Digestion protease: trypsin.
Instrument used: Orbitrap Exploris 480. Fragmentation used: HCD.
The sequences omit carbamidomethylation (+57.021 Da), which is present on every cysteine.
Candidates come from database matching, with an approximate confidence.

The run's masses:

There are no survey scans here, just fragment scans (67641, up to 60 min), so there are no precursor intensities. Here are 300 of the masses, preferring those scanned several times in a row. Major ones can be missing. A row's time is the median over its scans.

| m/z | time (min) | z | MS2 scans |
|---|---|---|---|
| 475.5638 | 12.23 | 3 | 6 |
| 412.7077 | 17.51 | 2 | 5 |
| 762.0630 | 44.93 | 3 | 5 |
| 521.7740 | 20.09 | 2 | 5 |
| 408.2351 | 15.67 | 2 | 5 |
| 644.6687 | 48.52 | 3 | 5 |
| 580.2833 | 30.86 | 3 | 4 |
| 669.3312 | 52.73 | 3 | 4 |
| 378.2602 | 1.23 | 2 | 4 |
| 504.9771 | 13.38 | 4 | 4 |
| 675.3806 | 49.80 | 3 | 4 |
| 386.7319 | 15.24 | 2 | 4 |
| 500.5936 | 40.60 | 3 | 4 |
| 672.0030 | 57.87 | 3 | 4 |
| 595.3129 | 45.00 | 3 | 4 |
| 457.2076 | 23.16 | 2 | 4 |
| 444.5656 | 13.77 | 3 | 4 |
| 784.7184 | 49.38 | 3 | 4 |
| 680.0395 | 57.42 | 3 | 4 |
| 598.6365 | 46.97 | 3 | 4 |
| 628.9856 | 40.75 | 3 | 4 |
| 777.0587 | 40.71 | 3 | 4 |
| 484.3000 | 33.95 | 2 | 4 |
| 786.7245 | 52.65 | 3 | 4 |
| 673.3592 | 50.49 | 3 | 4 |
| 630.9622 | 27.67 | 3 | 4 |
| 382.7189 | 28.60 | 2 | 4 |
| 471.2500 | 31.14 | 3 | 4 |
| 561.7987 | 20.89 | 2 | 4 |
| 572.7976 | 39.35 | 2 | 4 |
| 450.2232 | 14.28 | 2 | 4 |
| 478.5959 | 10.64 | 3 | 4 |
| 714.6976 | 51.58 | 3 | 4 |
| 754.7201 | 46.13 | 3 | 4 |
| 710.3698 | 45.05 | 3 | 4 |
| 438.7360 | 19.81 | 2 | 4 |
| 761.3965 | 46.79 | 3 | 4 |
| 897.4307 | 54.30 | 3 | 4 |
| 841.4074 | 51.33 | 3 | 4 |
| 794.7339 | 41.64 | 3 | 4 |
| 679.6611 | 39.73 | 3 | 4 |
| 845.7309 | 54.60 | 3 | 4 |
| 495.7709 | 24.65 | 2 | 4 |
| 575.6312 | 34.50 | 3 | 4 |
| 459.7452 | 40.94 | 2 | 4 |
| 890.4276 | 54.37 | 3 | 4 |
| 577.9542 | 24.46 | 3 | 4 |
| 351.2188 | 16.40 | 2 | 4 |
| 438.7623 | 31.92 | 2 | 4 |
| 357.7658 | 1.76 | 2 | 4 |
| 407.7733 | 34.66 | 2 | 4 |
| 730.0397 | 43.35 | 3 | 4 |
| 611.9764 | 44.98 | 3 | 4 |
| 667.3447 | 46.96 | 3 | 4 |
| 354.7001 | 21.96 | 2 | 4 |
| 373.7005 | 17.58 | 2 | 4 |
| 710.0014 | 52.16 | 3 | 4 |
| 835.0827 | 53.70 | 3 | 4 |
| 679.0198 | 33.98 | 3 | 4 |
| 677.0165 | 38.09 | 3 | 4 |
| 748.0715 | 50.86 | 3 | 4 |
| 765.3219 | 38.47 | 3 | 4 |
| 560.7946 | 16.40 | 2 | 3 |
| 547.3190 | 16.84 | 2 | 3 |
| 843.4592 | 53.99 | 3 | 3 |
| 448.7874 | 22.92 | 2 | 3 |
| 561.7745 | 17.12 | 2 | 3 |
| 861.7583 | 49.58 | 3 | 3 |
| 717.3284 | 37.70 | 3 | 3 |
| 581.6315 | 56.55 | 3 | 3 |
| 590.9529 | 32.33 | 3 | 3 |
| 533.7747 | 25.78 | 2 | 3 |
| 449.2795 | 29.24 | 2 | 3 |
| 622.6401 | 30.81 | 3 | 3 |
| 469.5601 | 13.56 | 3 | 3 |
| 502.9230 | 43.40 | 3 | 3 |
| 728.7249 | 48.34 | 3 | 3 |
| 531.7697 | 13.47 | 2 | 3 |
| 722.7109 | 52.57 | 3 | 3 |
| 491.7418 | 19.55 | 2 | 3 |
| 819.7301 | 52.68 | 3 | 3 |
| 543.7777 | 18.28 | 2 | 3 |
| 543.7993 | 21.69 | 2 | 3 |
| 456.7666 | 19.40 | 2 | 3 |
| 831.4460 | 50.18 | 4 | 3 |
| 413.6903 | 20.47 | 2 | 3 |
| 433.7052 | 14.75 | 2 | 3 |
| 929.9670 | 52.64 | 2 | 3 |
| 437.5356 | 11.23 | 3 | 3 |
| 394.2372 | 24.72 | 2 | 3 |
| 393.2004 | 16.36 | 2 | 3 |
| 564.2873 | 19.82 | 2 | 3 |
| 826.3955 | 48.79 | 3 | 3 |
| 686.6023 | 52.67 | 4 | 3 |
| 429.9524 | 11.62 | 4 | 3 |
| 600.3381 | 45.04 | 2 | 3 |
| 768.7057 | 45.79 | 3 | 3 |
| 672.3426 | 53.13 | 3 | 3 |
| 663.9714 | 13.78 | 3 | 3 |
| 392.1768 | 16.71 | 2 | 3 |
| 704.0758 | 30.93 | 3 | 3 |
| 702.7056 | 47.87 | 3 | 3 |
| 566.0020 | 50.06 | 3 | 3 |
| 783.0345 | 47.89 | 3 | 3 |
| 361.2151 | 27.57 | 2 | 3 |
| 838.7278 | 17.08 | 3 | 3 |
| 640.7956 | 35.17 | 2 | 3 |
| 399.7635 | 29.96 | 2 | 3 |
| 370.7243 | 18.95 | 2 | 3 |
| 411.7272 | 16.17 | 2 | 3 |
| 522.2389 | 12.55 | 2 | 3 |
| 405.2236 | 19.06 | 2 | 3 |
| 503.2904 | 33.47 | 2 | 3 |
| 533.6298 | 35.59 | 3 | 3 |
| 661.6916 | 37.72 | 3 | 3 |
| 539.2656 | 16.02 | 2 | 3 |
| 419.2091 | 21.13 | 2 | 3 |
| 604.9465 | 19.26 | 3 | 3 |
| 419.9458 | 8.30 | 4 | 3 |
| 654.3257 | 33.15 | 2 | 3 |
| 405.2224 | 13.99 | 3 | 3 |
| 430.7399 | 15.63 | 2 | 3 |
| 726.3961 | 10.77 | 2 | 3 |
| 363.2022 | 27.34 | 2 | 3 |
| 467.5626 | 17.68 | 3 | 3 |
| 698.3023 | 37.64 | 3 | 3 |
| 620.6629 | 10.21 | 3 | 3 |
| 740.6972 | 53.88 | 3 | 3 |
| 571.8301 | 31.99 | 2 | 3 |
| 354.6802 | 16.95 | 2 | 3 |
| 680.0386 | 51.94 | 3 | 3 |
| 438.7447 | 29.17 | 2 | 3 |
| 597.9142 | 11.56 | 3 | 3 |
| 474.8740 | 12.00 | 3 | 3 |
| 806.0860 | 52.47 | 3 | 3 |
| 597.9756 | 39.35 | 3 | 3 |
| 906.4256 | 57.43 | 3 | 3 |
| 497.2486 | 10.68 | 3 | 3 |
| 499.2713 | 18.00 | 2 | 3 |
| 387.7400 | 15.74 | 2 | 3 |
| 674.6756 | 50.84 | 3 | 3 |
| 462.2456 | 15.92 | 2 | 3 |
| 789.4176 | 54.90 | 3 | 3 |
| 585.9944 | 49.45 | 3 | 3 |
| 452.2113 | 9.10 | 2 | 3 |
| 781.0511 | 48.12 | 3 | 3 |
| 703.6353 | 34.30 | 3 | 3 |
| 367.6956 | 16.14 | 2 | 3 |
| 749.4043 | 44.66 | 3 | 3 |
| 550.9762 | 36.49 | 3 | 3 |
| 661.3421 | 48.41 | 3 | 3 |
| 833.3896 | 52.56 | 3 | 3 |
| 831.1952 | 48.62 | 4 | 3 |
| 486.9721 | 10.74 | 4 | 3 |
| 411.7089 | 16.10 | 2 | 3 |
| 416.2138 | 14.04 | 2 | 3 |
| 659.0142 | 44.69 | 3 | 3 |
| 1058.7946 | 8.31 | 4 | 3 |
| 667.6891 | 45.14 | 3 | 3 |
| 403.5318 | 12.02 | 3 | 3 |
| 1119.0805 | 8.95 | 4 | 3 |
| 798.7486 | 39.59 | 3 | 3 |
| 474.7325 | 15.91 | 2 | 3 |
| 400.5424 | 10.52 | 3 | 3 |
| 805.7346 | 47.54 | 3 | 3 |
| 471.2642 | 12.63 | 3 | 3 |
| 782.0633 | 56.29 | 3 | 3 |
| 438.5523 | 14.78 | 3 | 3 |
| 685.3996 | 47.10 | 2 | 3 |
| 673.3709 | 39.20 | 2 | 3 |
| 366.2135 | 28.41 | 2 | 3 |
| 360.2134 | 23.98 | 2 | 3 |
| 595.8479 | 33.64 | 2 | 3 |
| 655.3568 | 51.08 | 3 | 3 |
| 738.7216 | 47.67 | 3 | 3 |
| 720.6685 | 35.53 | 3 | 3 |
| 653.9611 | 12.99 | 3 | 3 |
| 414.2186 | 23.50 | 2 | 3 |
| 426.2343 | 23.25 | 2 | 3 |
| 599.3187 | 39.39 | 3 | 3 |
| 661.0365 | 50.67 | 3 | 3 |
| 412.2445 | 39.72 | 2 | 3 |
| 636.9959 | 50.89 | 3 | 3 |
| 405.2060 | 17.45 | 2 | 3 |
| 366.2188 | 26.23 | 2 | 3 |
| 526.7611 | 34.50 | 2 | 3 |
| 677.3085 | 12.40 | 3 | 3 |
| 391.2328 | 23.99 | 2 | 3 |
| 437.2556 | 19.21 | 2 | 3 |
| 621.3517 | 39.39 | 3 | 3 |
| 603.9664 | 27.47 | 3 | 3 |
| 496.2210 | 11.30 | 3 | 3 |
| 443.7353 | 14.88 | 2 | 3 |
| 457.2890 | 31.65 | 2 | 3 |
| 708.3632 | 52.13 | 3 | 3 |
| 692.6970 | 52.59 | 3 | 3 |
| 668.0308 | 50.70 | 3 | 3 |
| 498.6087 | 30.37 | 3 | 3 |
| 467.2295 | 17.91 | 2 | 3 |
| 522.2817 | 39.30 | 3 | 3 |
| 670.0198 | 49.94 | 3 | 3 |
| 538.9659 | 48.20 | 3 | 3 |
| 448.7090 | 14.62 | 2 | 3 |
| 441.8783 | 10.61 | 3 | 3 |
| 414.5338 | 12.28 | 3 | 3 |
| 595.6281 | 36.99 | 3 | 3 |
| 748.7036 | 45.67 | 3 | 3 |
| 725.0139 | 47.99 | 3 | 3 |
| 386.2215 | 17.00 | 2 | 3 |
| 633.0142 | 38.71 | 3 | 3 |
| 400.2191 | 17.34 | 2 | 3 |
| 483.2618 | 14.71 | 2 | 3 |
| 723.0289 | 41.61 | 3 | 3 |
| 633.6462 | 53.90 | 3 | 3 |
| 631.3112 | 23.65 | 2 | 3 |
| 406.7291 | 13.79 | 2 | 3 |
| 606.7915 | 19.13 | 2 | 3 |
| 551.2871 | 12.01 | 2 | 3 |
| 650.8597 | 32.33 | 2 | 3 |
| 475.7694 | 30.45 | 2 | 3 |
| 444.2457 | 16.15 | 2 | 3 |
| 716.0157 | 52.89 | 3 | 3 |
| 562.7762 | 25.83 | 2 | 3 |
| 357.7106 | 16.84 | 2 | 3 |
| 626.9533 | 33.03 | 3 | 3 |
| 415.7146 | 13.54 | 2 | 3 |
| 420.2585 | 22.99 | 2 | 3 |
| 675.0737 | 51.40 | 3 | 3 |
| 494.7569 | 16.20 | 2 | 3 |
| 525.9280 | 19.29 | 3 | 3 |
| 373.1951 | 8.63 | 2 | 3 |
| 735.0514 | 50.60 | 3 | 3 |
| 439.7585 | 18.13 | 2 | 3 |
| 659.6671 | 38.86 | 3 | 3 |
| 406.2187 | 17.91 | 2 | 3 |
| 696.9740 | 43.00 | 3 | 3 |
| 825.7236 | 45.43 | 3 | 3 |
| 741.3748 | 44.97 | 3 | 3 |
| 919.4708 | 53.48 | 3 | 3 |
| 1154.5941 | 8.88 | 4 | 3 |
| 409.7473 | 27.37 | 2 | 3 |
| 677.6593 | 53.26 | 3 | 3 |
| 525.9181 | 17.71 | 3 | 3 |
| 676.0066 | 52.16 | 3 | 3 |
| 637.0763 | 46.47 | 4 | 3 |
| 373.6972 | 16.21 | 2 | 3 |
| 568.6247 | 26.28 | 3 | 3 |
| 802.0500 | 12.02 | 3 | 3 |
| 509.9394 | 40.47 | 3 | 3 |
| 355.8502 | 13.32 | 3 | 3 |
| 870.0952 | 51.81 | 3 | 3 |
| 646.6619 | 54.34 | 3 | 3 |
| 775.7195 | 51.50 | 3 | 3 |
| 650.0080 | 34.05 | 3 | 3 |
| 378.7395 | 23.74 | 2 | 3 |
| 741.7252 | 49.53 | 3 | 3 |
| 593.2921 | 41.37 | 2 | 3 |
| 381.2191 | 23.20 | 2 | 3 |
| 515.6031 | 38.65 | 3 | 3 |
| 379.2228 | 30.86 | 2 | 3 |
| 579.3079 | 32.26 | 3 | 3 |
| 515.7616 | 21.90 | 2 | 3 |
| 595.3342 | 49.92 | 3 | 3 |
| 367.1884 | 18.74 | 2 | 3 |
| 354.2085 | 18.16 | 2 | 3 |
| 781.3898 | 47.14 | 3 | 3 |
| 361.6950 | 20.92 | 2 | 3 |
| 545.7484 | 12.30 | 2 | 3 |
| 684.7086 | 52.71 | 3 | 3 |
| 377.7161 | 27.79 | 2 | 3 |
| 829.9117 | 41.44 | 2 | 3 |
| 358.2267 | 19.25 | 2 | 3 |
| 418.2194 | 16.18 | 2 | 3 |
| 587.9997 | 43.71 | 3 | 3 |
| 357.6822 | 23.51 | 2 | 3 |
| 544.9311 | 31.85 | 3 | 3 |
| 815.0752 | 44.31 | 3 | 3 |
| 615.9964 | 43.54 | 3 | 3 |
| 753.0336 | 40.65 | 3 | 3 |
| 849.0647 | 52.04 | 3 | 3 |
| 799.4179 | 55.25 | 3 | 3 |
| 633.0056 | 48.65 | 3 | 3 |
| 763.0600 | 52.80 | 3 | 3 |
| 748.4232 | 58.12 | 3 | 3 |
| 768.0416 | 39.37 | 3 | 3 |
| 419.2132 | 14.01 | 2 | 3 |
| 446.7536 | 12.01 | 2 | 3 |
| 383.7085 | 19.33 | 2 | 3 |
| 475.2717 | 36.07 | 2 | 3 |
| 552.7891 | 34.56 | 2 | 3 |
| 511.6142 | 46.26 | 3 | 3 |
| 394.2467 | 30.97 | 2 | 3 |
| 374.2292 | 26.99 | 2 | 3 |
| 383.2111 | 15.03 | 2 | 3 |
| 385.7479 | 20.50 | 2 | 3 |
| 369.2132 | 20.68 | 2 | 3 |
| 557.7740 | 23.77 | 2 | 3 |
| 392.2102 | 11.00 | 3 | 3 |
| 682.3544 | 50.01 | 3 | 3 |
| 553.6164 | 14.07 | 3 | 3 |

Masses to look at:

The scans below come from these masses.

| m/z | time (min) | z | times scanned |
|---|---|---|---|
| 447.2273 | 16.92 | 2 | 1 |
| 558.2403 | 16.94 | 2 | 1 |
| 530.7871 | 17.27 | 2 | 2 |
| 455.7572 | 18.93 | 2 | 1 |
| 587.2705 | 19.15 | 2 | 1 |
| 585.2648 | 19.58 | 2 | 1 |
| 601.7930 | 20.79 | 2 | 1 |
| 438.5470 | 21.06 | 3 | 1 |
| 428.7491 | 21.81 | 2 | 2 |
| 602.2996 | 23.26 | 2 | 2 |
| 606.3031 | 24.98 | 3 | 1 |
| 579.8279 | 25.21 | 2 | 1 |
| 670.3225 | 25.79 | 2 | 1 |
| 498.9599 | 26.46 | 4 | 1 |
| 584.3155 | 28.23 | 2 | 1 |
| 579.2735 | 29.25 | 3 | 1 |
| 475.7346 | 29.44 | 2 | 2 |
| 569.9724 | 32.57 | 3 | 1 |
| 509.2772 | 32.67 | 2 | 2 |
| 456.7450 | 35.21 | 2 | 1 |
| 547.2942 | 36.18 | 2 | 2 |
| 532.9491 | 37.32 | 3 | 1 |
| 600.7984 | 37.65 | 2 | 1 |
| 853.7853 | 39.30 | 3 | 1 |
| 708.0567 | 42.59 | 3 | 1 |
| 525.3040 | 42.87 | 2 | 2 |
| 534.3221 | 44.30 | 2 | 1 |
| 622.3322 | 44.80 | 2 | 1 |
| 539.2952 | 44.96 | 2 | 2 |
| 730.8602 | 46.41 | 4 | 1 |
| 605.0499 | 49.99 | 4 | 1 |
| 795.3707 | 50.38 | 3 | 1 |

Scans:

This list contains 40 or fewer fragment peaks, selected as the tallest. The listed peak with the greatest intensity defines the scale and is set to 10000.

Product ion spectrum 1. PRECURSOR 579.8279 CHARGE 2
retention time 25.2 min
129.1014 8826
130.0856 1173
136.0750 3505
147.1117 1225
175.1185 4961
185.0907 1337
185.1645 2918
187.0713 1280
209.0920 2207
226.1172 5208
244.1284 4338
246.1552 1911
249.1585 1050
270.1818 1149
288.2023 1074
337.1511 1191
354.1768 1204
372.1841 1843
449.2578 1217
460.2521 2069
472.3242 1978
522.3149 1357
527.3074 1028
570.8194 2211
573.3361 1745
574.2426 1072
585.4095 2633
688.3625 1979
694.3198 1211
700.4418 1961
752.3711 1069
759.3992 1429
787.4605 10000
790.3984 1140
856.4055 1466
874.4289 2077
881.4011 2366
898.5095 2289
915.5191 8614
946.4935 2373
Ions assigned: {"y1 +R": 175.1185, "y2 +L": 288.2023, "y4 +AI": 472.3242, "y5 +I": 585.4095, "y6 +D": 700.4418, "y7 +S": 787.4605, "y8 +Q": 915.5191, "y9(2+) +K": 522.3149, "b2 +DK": 244.1284, "b3 +Q": 372.1841, "b5 +SD": 574.2426, "y8-NH3": 898.5095, "y8-H2O(2+)": 449.2578, "b2-H2O": 226.1172, "b3-H2O": 354.1768, "p-H2O(2+)": 570.8194}
ID: DKQSDIAILR (prob. 0.99)

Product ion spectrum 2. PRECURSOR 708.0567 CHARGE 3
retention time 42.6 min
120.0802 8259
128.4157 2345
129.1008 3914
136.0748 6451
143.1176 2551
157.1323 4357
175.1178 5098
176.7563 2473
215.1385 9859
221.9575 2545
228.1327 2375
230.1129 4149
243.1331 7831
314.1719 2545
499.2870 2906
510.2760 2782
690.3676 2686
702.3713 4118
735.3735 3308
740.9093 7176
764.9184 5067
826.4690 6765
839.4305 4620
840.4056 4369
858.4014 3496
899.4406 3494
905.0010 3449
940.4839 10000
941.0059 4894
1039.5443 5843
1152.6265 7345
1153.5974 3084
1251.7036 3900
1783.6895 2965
Ions assigned: {"y1 +R": 175.1178, "y6": 702.3713, "y7 +H": 839.4305, "y8 +T": 940.4839, "y9 +V": 1039.5443, "y10 +I": 1152.6265, "y11 +V": 1251.7036, "y13(2+) +TQ": 740.9093, "y17(2+)": 905.0010, "b2 +EL": 243.1331, "b3 +A": 314.1719, "a2": 215.1385, "internal-QV": 228.1327, "internal-TQ": 230.1129}
ID: ELAGTGITQVIVTHEVEVAR (prob. 0.99)

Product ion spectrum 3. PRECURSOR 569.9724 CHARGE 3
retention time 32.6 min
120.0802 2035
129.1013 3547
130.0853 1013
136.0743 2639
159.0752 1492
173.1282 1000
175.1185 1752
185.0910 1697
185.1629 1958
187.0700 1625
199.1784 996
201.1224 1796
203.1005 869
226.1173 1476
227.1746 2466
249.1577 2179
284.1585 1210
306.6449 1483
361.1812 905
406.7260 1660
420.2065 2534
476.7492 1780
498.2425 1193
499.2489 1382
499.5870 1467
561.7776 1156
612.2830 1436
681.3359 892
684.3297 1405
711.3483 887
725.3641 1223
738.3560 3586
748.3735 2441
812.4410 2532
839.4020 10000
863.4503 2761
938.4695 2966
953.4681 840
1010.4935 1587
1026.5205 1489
Ions assigned: {"y1 +R": 175.1185, "y5": 612.2830, "y5(2+)": 306.6449, "y6 +L": 725.3641, "y8 +DI": 953.4681, "y9 +G": 1010.4935, "y12(2+) +DEI": 684.3297, "y13(2+) +K": 748.3735, "y13(3+)": 499.2489, "b5-H2O(2+)": 284.1585, "a2": 185.1629, "y13(3+) iso1": 499.5870}
ID: IVKDEIGDILHDNAR (prob. 0.99)

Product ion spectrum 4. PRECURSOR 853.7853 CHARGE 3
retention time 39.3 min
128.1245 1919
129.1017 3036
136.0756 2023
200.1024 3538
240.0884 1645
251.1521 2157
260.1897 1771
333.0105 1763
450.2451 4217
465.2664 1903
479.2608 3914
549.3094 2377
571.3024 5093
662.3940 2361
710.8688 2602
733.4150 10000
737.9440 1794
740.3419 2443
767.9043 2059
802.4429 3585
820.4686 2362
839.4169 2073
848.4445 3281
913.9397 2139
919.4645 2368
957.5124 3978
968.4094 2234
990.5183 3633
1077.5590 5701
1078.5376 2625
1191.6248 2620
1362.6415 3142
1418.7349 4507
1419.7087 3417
Ions assigned: {"y6": 733.4150, "y7 +D": 848.4445, "y8 +A": 919.4645, "y9 +A": 990.5183, "y10 +S": 1077.5590, "y13 +PML": 1418.7349, "b2 +AQ": 200.1024, "b4 +LH": 450.2451, "b5 +V": 549.3094, "b6 +I": 662.3940, "b8 +SA": 820.4686, "b9 +H": 957.5124, "b9(2+)": 479.2608, "b11(2+) +PS": 571.3024, "b18(2+)": 913.9397, "y1-H2O": 129.1017, "b8-H2O": 802.4429}
ID: AQLHVISAHPSPMLSAADPTFQLK (prob. 0.90)

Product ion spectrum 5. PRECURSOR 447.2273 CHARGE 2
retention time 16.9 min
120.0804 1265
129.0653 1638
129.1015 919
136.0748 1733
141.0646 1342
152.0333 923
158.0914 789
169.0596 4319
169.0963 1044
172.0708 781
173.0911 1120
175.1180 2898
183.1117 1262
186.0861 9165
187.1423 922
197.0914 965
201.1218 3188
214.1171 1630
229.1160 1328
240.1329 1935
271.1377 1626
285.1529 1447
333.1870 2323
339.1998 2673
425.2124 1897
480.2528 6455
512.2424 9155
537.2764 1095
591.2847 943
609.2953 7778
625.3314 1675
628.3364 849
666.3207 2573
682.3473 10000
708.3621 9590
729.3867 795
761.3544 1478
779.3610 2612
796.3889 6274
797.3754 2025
Ions assigned: {"y1 +R": 175.1180, "y3 +GT": 333.1870, "y4 +F": 480.2528, "y5 +E": 609.2953, "y6 +V": 708.3621, "b2 +GQ": 186.0861, "b3 +V": 285.1529, "y5-H2O": 591.2847, "b2-NH3": 169.0596, "a2": 158.0914, "internal-VE-CO": 201.1218, "internal-VE": 229.1160, "imm. F": 120.0804}
ID: GQVEFGTR (prob. 0.98)

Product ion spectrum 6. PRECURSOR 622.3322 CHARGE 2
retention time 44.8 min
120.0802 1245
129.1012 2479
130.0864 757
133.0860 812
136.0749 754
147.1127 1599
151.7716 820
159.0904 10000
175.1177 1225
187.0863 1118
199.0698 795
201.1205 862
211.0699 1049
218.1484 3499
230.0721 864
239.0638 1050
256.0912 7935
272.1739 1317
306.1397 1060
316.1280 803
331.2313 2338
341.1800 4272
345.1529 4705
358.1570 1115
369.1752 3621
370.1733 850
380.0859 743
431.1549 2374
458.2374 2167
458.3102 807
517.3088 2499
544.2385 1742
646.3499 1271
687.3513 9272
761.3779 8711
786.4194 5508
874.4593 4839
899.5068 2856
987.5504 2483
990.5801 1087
Ions assigned: {"y1 +R": 175.1177, "y6": 687.3513, "y8 +LV": 899.5068, "b3 +TGW": 345.1529, "b4 +L": 458.2374, "b8": 786.4194, "imm. W": 159.0904}
ID: TGWLVGATPWR (prob. 0.98)

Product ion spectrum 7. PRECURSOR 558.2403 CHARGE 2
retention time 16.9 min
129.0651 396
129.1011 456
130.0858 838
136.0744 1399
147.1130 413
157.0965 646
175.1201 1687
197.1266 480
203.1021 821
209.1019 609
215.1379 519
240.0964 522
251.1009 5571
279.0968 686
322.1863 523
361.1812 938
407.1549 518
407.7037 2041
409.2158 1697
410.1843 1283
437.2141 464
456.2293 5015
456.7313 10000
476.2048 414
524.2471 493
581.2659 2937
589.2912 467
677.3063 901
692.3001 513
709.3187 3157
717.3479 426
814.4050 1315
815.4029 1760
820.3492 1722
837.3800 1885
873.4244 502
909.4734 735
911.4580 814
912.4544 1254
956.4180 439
Ions assigned: {"y1 +R": 175.1201, "y2 +F": 322.1863, "y3 +S": 409.2158, "y4 +D": 524.2471, "y5 +G": 581.2659, "y6 +Q": 709.3187, "y7 +Q": 837.3800, "b2 +DY": 279.0968, "b3 +Q": 407.1549, "y6-NH3": 692.3001, "y7-NH3": 820.3492, "y7-H2O(2+)": 410.1843, "a2": 251.1009, "imm. Y": 136.0744}
ID: DYQQGDSFR (prob. 0.99)

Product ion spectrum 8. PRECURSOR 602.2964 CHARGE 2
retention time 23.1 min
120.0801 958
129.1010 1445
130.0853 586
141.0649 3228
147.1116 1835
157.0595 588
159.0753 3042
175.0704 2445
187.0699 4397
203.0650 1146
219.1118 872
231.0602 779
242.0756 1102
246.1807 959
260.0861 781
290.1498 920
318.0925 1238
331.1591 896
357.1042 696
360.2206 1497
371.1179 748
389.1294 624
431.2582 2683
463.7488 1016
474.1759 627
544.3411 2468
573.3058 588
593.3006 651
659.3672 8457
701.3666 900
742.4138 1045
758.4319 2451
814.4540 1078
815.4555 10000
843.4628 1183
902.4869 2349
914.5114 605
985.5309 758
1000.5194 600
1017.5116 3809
Ions assigned: {"y1 +K": 147.1116, "y2 +V": 246.1807, "y3 +N": 360.2206, "y4 +A": 431.2582, "y5 +L": 544.3411, "y6 +D": 659.3672, "y7 +V": 758.4319, "y8 +G": 815.4555, "y9 +S": 902.4869, "y10 +N[Deamidated]": 1017.5116, "b2 +AD": 187.0699, "b4 +N[Deamidated]S": 389.1294, "y1-H2O": 129.1010, "y1-NH3": 130.0853, "b4-H2O": 371.1179, "a2": 159.0753, "internal-N[Deamidated]S-CO": 175.0704, "internal-N[Deamidated]S": 203.0650, "internal-DN[Deamidated]": 231.0602, "internal-N[Deamidated]SG-H2O": 242.0756, "internal-N[Deamidated]SG": 260.0861, "internal-DN[Deamidated]S": 318.0925}
ID: ADN[Deamidated]SGVDLANVK (prob. 0.99)

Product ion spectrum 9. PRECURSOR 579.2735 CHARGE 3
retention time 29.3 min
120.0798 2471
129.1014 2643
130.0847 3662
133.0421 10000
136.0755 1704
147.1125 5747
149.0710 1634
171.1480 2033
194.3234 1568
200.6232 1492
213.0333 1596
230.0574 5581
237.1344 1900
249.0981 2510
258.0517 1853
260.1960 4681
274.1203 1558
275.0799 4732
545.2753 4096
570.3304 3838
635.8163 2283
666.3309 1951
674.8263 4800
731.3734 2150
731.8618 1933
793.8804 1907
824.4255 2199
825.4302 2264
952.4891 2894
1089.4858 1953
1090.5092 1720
Ions assigned: {"y1 +K": 147.1125, "y2 +L": 260.1960, "y7": 824.4255, "y8 +Q": 952.4891, "y9(2+) +H": 545.2753, "y11(2+) +CV": 674.8263, "y12(2+) +I": 731.3734, "b2 +CN": 275.0799, "y1-H2O": 129.1014, "y1-NH3": 130.0847, "b2-NH3": 258.0517, "a1": 133.0421, "internal-VH": 237.1344, "internal-IC": 274.1203, "imm. Y": 136.0755, "y7 iso1": 825.4302}
ID: CNICVHQACYGILK (prob. 0.99)

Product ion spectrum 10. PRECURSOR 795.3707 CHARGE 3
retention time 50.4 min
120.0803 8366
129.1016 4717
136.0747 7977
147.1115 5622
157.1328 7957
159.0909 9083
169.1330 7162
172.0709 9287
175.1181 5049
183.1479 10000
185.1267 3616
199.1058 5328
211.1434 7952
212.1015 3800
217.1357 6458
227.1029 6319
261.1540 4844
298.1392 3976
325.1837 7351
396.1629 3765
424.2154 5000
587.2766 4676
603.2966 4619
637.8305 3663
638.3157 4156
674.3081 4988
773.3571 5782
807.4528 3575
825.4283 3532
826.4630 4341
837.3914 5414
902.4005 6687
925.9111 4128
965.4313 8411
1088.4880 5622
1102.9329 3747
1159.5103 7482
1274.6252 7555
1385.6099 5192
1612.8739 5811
Ions assigned: none made
ID: unassigned

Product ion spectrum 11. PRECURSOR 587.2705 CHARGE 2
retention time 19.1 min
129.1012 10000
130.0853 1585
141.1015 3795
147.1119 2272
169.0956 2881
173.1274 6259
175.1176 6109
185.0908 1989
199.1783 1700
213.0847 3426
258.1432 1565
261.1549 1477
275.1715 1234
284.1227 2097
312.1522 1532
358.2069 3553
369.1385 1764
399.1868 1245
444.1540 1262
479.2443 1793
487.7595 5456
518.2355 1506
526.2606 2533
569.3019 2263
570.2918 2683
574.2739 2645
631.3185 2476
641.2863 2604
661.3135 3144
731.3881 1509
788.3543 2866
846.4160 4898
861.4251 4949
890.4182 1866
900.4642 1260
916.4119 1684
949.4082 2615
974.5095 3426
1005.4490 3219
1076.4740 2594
Ions assigned: {"y1 +K": 147.1119, "y2 +N": 261.1549, "y3 +P": 358.2069, "y4 +C": 518.2355, "y5 +L": 631.3185, "y7 +CV": 890.4182, "y8 +D": 1005.4490, "y9 +A": 1076.4740, "b2 +PA": 169.0956, "b3 +D": 284.1227, "b4 +C": 444.1540, "y1-H2O": 129.1012, "y1-NH3": 130.0853, "a2": 141.1015}
ID: PADCVLCPNK (prob. 0.99)

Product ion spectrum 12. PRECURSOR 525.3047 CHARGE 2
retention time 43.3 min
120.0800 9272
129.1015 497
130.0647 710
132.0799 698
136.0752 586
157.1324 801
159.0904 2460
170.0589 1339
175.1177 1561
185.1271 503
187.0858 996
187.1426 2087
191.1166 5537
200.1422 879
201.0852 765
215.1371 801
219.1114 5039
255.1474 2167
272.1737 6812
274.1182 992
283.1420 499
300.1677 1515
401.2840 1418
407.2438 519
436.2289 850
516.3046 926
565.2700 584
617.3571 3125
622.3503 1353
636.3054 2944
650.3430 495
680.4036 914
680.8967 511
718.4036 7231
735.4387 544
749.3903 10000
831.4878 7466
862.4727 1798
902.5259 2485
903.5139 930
Ions assigned: {"y1 +R": 175.1177, "y3 +LL": 401.2840, "y4 +D": 516.3046, "y5 +T": 617.3571, "y6 +T": 718.4036, "y7 +L": 831.4878, "y8 +A": 902.5259, "b2 +FA": 219.1114, "y7-H2O(2+)": 407.2438, "a2": 191.1166, "internal-AL-CO": 157.1324, "internal-AL": 185.1271, "internal-LT-CO": 187.1426, "internal-LT": 215.1371, "imm. F": 120.0800}
ID: FALTTDLLR (prob. 0.99)

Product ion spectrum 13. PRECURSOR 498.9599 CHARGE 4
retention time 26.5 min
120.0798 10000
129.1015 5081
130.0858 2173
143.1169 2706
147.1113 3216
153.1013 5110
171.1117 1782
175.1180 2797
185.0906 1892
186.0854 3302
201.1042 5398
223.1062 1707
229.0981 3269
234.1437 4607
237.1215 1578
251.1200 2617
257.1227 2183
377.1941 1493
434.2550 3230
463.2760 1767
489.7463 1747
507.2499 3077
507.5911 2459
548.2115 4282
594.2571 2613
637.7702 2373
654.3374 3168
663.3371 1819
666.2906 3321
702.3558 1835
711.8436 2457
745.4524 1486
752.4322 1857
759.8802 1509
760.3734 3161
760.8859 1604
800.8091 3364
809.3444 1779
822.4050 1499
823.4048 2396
Ions assigned: {"y1 +K": 147.1113, "y2 +S": 234.1437, "y4 +SL": 434.2550, "y6 +HM": 702.3558, "y10(2+)": 594.2571, "y11(2+) +S": 637.7702, "y12(2+) +G": 666.2906, "b2 +PM": 229.0981, "b5 +FGD": 548.2115, "y1-H2O": 129.1015, "y1-NH3": 130.0858, "y15-NH3(2+)": 800.8091, "a2": 201.1042, "imm. F": 120.0798}
ID: PMFGDNGSGMHCHMSLSK (prob. 0.99)

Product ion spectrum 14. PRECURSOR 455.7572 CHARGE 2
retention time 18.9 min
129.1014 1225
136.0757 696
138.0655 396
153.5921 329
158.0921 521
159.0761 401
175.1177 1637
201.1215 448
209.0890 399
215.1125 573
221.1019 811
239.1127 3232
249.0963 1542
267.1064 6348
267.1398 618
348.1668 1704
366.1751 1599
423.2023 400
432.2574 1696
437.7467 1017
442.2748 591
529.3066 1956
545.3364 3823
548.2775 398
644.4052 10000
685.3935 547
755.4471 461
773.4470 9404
Ions assigned: {"y1 +R": 175.1177, "y4 +SIG": 432.2574, "y5 +I": 545.3364, "y6 +V": 644.4052, "y7 +E": 773.4470, "b2 +HE": 267.1064, "b3 +V": 366.1751, "y1-NH3": 158.0921, "y2-NH3": 215.1125, "b2-H2O": 249.0963, "b3-H2O": 348.1668, "b5-H2O": 548.2775, "a2": 239.1127, "internal-IS": 201.1215}
ID: HEVISIGR (prob. 0.99)

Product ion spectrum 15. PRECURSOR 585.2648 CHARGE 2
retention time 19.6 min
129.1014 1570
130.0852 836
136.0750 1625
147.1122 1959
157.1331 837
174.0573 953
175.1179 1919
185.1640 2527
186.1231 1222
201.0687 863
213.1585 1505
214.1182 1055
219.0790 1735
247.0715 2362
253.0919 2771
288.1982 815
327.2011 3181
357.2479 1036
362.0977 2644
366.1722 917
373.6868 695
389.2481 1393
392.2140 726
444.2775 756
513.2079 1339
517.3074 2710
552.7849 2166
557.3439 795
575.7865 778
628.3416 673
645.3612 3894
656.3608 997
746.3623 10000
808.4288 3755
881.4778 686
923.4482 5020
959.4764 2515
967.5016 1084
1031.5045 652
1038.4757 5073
Ions assigned: {"y1 +R": 175.1179, "y2 +I": 288.1982, "y3 +T": 389.2481, "y4 +Q": 517.3074, "y5 +Q": 645.3612, "y6 +Y": 808.4288, "y7 +D": 923.4482, "y8 +D": 1038.4757, "b2 +MD": 247.0715, "b3 +D": 362.0977, "y5-NH3": 628.3416, "a2": 219.0790, "imm. Y": 136.0750}
ID: MDDYQQTIR (prob. 0.99)

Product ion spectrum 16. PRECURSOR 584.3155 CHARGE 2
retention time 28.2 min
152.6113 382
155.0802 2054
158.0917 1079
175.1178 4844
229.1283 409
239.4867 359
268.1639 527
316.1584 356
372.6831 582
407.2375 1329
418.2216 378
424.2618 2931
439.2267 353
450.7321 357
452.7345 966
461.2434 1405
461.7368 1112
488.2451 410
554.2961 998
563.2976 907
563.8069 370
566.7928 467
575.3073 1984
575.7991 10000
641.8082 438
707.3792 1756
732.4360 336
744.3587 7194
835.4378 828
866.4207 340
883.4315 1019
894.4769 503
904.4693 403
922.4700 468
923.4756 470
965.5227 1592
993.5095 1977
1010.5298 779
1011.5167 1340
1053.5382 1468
Ions assigned: {"y1 +R": 175.1178, "y4 +QSA": 461.2434, "y7 +PGE": 744.3587, "y7(2+)": 372.6831, "y8(2+) +R": 450.7321, "b2 +PG": 155.0802, "b3 +I": 268.1639, "b4 +R": 424.2618, "b7 +PGE": 707.3792, "b8 +Q": 835.4378, "b8(2+)": 418.2216, "b9 +S": 922.4700, "b9(2+)": 461.7368, "b10 +A": 993.5095, "y1-NH3": 158.0917, "y2-NH3": 229.1283, "y3-NH3": 316.1584, "y8-NH3": 883.4315, "y10-NH3": 1053.5382, "b4-NH3": 407.2375, "b9-H2O(2+)": 452.7345, "a9": 894.4769, "p-H2O(2+)": 575.3073, "p-NH3(2+)": 575.7991, "b9 iso1": 923.4756}
ID: PGIRPGEQSAR (prob. 0.99)

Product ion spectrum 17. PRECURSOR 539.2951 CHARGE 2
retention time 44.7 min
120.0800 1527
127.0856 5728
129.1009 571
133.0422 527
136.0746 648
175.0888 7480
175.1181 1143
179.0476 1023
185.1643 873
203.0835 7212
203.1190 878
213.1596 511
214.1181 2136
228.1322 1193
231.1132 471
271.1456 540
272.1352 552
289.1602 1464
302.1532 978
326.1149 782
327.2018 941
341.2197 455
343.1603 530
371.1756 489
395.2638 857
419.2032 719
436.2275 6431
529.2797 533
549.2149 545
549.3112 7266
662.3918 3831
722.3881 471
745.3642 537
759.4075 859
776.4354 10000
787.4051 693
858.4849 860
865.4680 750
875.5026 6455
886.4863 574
Ions assigned: {"y1 +R": 175.1181, "y3 +GG": 289.1602, "y4 +F": 436.2275, "y5 +I": 549.3112, "y6 +L": 662.3918, "y7 +N": 776.4354, "y8 +V": 875.5026, "b2 +AM": 203.0835, "b3 +V": 302.1532, "b5 +NL": 529.2797, "y3-NH3": 272.1352, "y4-NH3": 419.2032, "y7-NH3": 759.4075, "y8-NH3": 858.4849, "a2": 175.0888, "internal-MV-CO": 203.1190, "internal-VN": 214.1181, "internal-NL": 228.1322, "internal-MV": 231.1132, "internal-VNL": 327.2018, "imm. F": 120.0800}
ID: AMVNLIFGGR (prob. 0.99)

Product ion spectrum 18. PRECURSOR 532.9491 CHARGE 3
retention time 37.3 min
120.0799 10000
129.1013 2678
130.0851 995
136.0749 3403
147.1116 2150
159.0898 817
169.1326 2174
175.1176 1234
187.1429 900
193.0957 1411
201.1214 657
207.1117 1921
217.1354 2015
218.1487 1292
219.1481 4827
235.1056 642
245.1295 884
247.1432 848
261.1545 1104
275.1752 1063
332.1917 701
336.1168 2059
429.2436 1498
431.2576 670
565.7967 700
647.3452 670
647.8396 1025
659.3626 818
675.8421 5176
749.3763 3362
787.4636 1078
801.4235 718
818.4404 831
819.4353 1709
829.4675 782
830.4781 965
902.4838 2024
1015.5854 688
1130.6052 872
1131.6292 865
Ions assigned: {"y1 +K": 147.1116, "y2 +A": 218.1487, "y3 +N": 332.1917, "y4 +V": 431.2576, "y6 +DI": 659.3626, "y7 +K": 787.4636, "y8 +D": 902.4838, "y9 +I": 1015.5854, "y10 +D": 1130.6052, "y10(2+)": 565.7967, "y11(2+) +Y": 647.3452, "y12(2+) +G": 675.8421, "y13(2+) +F": 749.3763, "b2 +VF": 247.1432, "y1-H2O": 129.1013, "y1-NH3": 130.0851, "y2-NH3": 201.1214, "a2": 219.1481, "internal-GYD": 336.1168, "imm. F": 120.0799, "imm. Y": 136.0749}
ID: VFGYDIDKDIVNAK (prob. 0.99)

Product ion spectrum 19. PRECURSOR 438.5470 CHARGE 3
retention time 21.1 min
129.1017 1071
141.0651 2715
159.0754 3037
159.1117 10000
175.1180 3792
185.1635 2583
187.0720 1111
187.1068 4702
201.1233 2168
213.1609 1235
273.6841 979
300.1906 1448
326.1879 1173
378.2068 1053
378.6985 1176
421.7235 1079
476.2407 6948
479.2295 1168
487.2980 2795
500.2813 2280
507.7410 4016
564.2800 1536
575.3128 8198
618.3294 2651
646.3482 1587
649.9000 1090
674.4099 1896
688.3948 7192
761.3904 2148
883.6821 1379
Ions assigned: {"y1 +R": 175.1180, "y5": 487.2980, "y6 +M": 618.3294, "y7(2+) +H": 378.2068, "y8(2+) +S": 421.7235, "y9(2+) +D": 479.2295, "y10(2+) +G": 507.7410, "y11(2+) +I": 564.2800, "b2 +GE": 187.0720, "a2": 159.0754}
ID: GEIGDSHMGLAAR (prob. 0.99)

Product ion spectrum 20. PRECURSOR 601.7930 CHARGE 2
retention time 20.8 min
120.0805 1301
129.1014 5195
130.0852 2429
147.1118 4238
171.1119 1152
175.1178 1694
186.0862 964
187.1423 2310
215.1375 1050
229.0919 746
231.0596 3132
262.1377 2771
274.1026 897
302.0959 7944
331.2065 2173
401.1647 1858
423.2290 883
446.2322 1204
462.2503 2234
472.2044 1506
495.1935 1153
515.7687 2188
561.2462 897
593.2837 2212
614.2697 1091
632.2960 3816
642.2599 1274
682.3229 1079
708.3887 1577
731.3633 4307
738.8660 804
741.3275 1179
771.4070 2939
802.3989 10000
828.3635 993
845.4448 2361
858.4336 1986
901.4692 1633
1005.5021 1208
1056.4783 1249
Ions assigned: {"y1 +K": 147.1118, "y2 +D": 262.1377, "y4 +SL": 462.2503, "y6 +FV": 708.3887, "y7 +H": 845.4448, "y7(2+)": 423.2290, "y9(2+) +GQ": 515.7687, "b5": 495.1935, "b6 +F": 642.2599, "b7 +V": 741.3275, "b8 +S": 828.3635, "b10 +LD": 1056.4783, "y1-H2O": 129.1014, "y1-NH3": 130.0852, "a6": 614.2697, "p-NH3(2+)": 593.2837, "imm. F": 120.0805}
ID: GDGQHFVSLDK (prob. 0.98)

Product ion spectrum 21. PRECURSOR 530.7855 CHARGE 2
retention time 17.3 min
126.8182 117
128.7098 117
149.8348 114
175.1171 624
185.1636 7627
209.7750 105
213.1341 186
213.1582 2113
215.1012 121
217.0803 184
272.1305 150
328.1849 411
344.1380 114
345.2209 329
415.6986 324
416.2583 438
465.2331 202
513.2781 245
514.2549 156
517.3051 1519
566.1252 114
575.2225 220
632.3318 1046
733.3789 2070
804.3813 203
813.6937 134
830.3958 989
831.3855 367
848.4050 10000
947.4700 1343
Ions assigned: {"y1 +R": 175.1171, "y3 +AV": 345.2209, "y4 +A": 416.2583, "y5 +T": 517.3051, "y6 +D": 632.3318, "y7 +T": 733.3789, "y8 +D": 848.4050, "y9 +V": 947.4700, "b2 +LV": 213.1582, "b3 +D": 328.1849, "y8-H2O": 830.3958, "y8-NH3": 831.3855, "y8-H2O(2+)": 415.6986, "y9-H2O(2+)": 465.2331, "a2": 185.1636, "internal-VD": 215.1012, "internal-DT": 217.0803}
ID: LVDTDTAAVR (prob. 0.99)

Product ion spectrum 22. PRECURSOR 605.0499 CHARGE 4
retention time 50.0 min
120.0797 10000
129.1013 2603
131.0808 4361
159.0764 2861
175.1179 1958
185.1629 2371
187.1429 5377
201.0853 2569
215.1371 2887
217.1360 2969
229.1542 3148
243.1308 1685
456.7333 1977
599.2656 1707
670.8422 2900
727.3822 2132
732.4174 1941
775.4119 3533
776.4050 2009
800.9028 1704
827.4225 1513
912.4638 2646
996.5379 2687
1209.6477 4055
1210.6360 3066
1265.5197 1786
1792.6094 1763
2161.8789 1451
Ions assigned: {"y7": 775.4119, "y8 +H": 912.4638, "y8(2+)": 456.7333, "y11 +PSL": 1209.6477, "y12(2+) +M": 670.8422, "y13(2+) +L": 727.3822, "y15(2+) +AE": 827.4225, "b2 +SA": 159.0764, "y1-H2O": 129.1013, "b6-H2O": 599.2656, "a2": 131.0808, "internal-TL-CO": 187.1429, "internal-AE": 201.0853, "internal-TL": 215.1371, "imm. F": 120.0797}
ID: SADETLFAELMPSLHGIHYASK (prob. 0.90)

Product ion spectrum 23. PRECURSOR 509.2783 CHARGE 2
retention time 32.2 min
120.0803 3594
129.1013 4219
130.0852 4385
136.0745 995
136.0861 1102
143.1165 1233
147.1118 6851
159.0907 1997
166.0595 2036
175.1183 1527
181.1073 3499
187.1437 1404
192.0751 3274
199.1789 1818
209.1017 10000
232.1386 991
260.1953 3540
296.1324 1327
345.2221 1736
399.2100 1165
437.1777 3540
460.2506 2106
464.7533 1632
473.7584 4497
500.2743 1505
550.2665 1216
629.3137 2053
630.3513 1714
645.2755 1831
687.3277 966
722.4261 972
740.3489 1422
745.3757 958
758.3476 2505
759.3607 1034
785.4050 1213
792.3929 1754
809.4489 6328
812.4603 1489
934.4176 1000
Ions assigned: {"y1 +K": 147.1118, "y2 +L": 260.1953, "y5 +YWL": 722.4261, "y6 +S": 809.4489, "y7(2+) +H": 473.7584, "b2 +AH": 209.1017, "b3 +S": 296.1324, "b5 +YW": 645.2755, "y1-H2O": 129.1013, "y1-NH3": 130.0852, "y7-H2O(2+)": 464.7533, "b6-H2O": 740.3489, "a2": 181.1073, "p-H2O(2+)": 500.2743, "internal-SYW": 437.1777, "internal-SYWL": 550.2665, "imm. Y": 136.0745, "imm. W": 159.0907}
ID: AHSYWLLK (prob. 0.99)

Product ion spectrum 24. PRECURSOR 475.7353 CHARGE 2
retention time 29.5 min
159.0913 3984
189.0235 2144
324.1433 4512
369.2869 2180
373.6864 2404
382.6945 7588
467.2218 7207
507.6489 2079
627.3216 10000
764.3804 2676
Ions assigned: {"y5": 627.3216, "y6 +H": 764.3804, "y6(2+)": 382.6945, "b2 +WH": 324.1433, "y6-H2O(2+)": 373.6864, "p-NH3(2+)": 467.2218, "imm. W": 159.0913}
ID: WHSAFFR (prob. 0.85)

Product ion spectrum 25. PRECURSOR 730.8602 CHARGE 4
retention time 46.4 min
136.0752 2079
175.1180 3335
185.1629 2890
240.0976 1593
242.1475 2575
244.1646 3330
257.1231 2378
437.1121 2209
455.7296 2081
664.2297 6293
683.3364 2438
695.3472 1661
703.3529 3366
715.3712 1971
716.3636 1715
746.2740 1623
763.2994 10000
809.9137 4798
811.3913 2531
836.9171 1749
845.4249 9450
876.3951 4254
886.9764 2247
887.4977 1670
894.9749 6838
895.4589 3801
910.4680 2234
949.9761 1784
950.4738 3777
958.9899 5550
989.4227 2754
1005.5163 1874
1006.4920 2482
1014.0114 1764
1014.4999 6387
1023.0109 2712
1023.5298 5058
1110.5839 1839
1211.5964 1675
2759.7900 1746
Ions assigned: {"y1 +R": 175.1180, "y5": 683.3364, "y6 +Q": 811.3913, "y7 +V": 910.4680, "y7(2+)": 455.7296, "y8 +I": 1023.5298, "y9 +S": 1110.5839, "y12(2+) +GHT": 703.3529, "y14(2+) +NV": 809.9137, "y15(2+) +A": 845.4249, "y16(2+) +V": 894.9749, "y17(2+) +Q": 958.9899, "y18(2+) +Q": 1023.0109, "b3 +M[Oxidation]CE": 437.1121, "b5 +LN": 664.2297, "b6 +V": 763.2994, "b7 +I": 876.3951, "y15-NH3(2+)": 836.9171, "y17-H2O(2+)": 949.9761, "y17-NH3(2+)": 950.4738, "y18-H2O(2+)": 1014.0114, "y18-NH3(2+)": 1014.4999, "b6-NH3": 746.2740, "internal-IQ": 242.1475, "internal-QQ": 257.1231}
ID: M[Oxidation]CELNVIQQVANVGHTSIVQNAWHR (prob. 0.99)

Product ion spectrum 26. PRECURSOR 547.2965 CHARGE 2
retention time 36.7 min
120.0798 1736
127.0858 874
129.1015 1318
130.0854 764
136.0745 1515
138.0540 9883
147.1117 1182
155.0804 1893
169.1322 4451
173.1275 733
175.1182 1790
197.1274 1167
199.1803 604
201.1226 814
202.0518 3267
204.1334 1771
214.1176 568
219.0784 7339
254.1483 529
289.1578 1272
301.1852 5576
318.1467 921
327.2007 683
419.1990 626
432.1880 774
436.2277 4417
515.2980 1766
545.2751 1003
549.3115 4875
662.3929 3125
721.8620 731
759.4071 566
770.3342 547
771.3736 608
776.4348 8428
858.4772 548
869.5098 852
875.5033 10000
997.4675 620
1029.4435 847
Compared with scan 17, the neutral mass is about 16.00 Da heavier. Shared peaks include that scan's y1, y3, y4, y5, y6, y7 and y8. Moved by the same mass: scan 17's b3 to 318.1467, b5 to 545.2751.
Ions assigned: {"y1 +R": 175.1182, "y3 +GG": 289.1578, "y4 +F": 436.2277, "y5 +I": 549.3115, "y6 +L": 662.3929, "y7 +N": 776.4348, "y8 +V": 875.5033, "b2 +AM[Oxidation]": 219.0784, "b3 +V": 318.1467, "b4 +N": 432.1880, "b5 +L": 545.2751, "y4-NH3": 419.1990, "y7-NH3": 759.4071, "y8-NH3": 858.4772, "b2-CH4SO": 155.0804, "b3-CH4SO": 254.1483, "internal-VN": 214.1176, "internal-VNL": 327.2007, "imm. F": 120.0798}
ID: AM[Oxidation]VNLIFGGR (prob. 0.99)

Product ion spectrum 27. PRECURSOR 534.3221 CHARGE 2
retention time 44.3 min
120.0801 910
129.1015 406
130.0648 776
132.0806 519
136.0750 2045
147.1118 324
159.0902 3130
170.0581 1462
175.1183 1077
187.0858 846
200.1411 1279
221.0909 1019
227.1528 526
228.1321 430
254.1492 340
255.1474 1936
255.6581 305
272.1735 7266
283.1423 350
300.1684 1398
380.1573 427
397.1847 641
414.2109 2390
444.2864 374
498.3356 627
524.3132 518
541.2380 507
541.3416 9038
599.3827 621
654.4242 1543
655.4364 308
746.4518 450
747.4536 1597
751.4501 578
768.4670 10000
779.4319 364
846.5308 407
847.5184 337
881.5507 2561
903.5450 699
Ions assigned: {"y1 +R": 175.1183, "y4 +GVI": 444.2864, "y5 +P": 541.3416, "y6 +I": 654.4242, "y7 +N": 768.4670, "y8 +I": 881.5507, "b2 +WI": 300.1684, "b3 +N": 414.2109, "y5-NH3": 524.3132, "b3-NH3": 397.1847, "a2": 272.1735, "internal-IN": 228.1321, "internal-PGV": 254.1492, "imm. W": 159.0902}
ID: WINIPGVIR (prob. 0.99)

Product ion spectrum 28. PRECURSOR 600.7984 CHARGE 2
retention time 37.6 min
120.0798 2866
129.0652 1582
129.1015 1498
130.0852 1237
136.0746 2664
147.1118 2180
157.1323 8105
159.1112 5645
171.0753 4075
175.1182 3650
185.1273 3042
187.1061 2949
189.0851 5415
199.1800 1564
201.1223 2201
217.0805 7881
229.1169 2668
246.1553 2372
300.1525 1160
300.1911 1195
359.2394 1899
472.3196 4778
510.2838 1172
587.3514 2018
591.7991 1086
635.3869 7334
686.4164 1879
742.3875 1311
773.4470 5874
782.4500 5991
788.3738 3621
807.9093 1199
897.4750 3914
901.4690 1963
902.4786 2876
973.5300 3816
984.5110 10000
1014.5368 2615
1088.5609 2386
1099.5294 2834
Ions assigned: {"y1 +R": 175.1182, "y2 +A": 246.1553, "y3 +I": 359.2394, "y4 +L": 472.3196, "y5 +Y": 635.3869, "y6 +F": 782.4500, "y7 +D": 897.4750, "y8 +S": 984.5110, "y9 +D": 1099.5294, "b2 +TD": 217.0805, "a2": 189.0851, "p-H2O(2+)": 591.7991, "internal-IA-CO": 157.1323, "internal-IA": 185.1273, "imm. F": 120.0798, "imm. Y": 136.0746}
ID: TDSDFYLIAR (prob. 0.99)

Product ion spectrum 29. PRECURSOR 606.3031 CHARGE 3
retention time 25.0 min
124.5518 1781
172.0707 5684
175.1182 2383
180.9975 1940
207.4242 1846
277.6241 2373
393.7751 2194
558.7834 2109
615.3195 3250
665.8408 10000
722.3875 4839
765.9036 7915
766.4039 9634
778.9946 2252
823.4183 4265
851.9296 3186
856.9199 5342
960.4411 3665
Ions assigned: {"y1 +R": 175.1182, "y9": 960.4411, "y10(2+) +R": 558.7834, "y11(2+) +L": 615.3195, "y12(2+) +T": 665.8408, "y13(2+) +L": 722.3875, "y14(2+) +S": 765.9036, "y15(2+) +D": 823.4183, "y16(2+) +G": 851.9296, "b2 +NG": 172.0707, "y14(2+) iso1": 766.4039}
ID: NGDSLTLRPEGTAACVR (prob. 0.99)

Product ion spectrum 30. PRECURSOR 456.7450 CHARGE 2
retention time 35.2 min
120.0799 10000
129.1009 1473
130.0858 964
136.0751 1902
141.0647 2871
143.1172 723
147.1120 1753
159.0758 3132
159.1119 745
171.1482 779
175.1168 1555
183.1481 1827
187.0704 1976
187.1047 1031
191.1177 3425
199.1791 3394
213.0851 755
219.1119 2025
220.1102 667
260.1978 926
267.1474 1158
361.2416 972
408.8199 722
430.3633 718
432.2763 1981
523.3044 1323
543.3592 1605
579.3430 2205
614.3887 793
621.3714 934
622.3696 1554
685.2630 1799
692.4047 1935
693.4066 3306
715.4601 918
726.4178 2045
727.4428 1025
Ions assigned: {"y1 +K": 147.1120, "y2 +L": 260.1978, "y3 +T": 361.2416, "y4 +A": 432.2763, "y5 +F": 579.3430, "y6 +F": 726.4178, "b2 +GE": 187.0704, "y1-H2O": 129.1009, "y1-NH3": 130.0858, "a2": 159.0758, "imm. F": 120.0799}
ID: GEFFATLK (prob. 0.99)

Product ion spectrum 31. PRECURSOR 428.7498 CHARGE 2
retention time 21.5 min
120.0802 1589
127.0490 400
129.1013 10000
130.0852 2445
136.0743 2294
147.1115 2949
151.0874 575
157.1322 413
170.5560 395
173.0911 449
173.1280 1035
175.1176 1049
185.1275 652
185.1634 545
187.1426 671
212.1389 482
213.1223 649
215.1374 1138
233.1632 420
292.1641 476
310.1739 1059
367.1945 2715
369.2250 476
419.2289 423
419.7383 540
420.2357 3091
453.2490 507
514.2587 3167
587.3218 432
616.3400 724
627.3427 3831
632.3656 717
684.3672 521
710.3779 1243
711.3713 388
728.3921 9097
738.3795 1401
Ions assigned: {"y1 +K": 147.1115, "y2 +Y": 310.1739, "y3 +G": 367.1945, "y4 +F": 514.2587, "y5 +L": 627.3427, "y6 +T": 728.3921, "b6": 710.3779, "y1-H2O": 129.1013, "y1-NH3": 130.0852, "y2-H2O": 292.1641, "y6-NH3": 711.3713, "b2-H2O": 212.1389, "b2-NH3": 213.1223, "p-H2O(2+)": 419.7383, "p-NH3(2+)": 420.2357, "internal-TL-CO": 187.1426, "internal-TL": 215.1374, "imm. F": 120.0802, "imm. Y": 136.0743}
ID: KTLFGYK (prob. 0.99)

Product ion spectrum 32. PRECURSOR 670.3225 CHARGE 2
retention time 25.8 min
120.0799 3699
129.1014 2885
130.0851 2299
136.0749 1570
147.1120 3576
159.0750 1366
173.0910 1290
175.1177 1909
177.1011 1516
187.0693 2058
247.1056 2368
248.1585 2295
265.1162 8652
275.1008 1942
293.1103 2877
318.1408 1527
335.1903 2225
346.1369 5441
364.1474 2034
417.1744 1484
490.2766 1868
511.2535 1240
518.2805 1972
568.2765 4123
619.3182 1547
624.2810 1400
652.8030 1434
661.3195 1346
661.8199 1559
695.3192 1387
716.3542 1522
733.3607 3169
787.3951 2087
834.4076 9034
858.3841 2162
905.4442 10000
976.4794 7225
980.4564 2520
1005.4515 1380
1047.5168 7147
Ions assigned: {"y1 +K": 147.1120, "y2 +T": 248.1585, "y3 +S": 335.1903, "y6 +AYF": 716.3542, "y7 +A": 787.3951, "y9(2+) +PH": 511.2535, "y11(2+) +GG": 568.2765, "b7": 624.2810, "b8 +A": 695.3192, "b9 +Y": 858.3841, "b10 +F": 1005.4515, "y1-H2O": 129.1014, "y1-NH3": 130.0851, "a2": 177.1011, "p-H2O(2+)": 661.3195, "imm. F": 120.0799, "imm. Y": 136.0749, "p-H2O(2+) iso1": 661.8199}
ID: GFGGPHAAYFSTK (prob. 0.99)

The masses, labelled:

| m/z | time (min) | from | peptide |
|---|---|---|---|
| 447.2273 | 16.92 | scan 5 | GQVEFGTR |
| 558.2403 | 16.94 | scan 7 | DYQQGDSFR |
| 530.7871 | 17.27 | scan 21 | LVDTDTAAVR |
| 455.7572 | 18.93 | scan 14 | HEVISIGR |
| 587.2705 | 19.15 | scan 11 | PADCVLCPNK |
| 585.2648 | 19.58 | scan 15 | MDDYQQTIR |
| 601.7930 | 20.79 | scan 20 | GDGQHFVSLDK |
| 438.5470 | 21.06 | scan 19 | GEIGDSHMGLAAR |
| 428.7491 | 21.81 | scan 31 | KTLFGYK |
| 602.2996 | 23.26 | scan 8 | ADN[Deamidated]SGVDLANVK |
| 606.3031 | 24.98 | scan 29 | NGDSLTLRPEGTAACVR |
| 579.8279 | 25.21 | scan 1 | DKQSDIAILR |
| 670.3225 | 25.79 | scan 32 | GFGGPHAAYFSTK |
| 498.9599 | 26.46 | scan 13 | PMFGDNGSGMHCHMSLSK |
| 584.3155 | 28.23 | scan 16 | PGIRPGEQSAR |
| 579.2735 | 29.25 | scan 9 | CNICVHQACYGILK |
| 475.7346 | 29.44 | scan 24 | WHSAFFR |
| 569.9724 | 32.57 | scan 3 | IVKDEIGDILHDNAR |
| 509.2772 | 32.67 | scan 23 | AHSYWLLK |
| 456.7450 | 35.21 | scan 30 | GEFFATLK |
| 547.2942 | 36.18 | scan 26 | AM[Oxidation]VNLIFGGR |
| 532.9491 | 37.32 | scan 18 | VFGYDIDKDIVNAK |
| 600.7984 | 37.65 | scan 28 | TDSDFYLIAR |
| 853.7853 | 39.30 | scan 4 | AQLHVISAHPSPMLSAADPTFQLK |
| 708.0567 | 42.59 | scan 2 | ELAGTGITQVIVTHEVEVAR |
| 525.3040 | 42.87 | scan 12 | FALTTDLLR |
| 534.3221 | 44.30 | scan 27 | WINIPGVIR |
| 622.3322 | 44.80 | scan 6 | TGWLVGATPWR |
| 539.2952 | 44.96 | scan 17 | AMVNLIFGGR |
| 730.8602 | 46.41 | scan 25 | M[Oxidation]CELNVIQQVANVGHTSIVQNAWHR |
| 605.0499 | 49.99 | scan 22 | SADETLFAELMPSLHGIHYASK |
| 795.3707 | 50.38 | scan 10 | not assigned |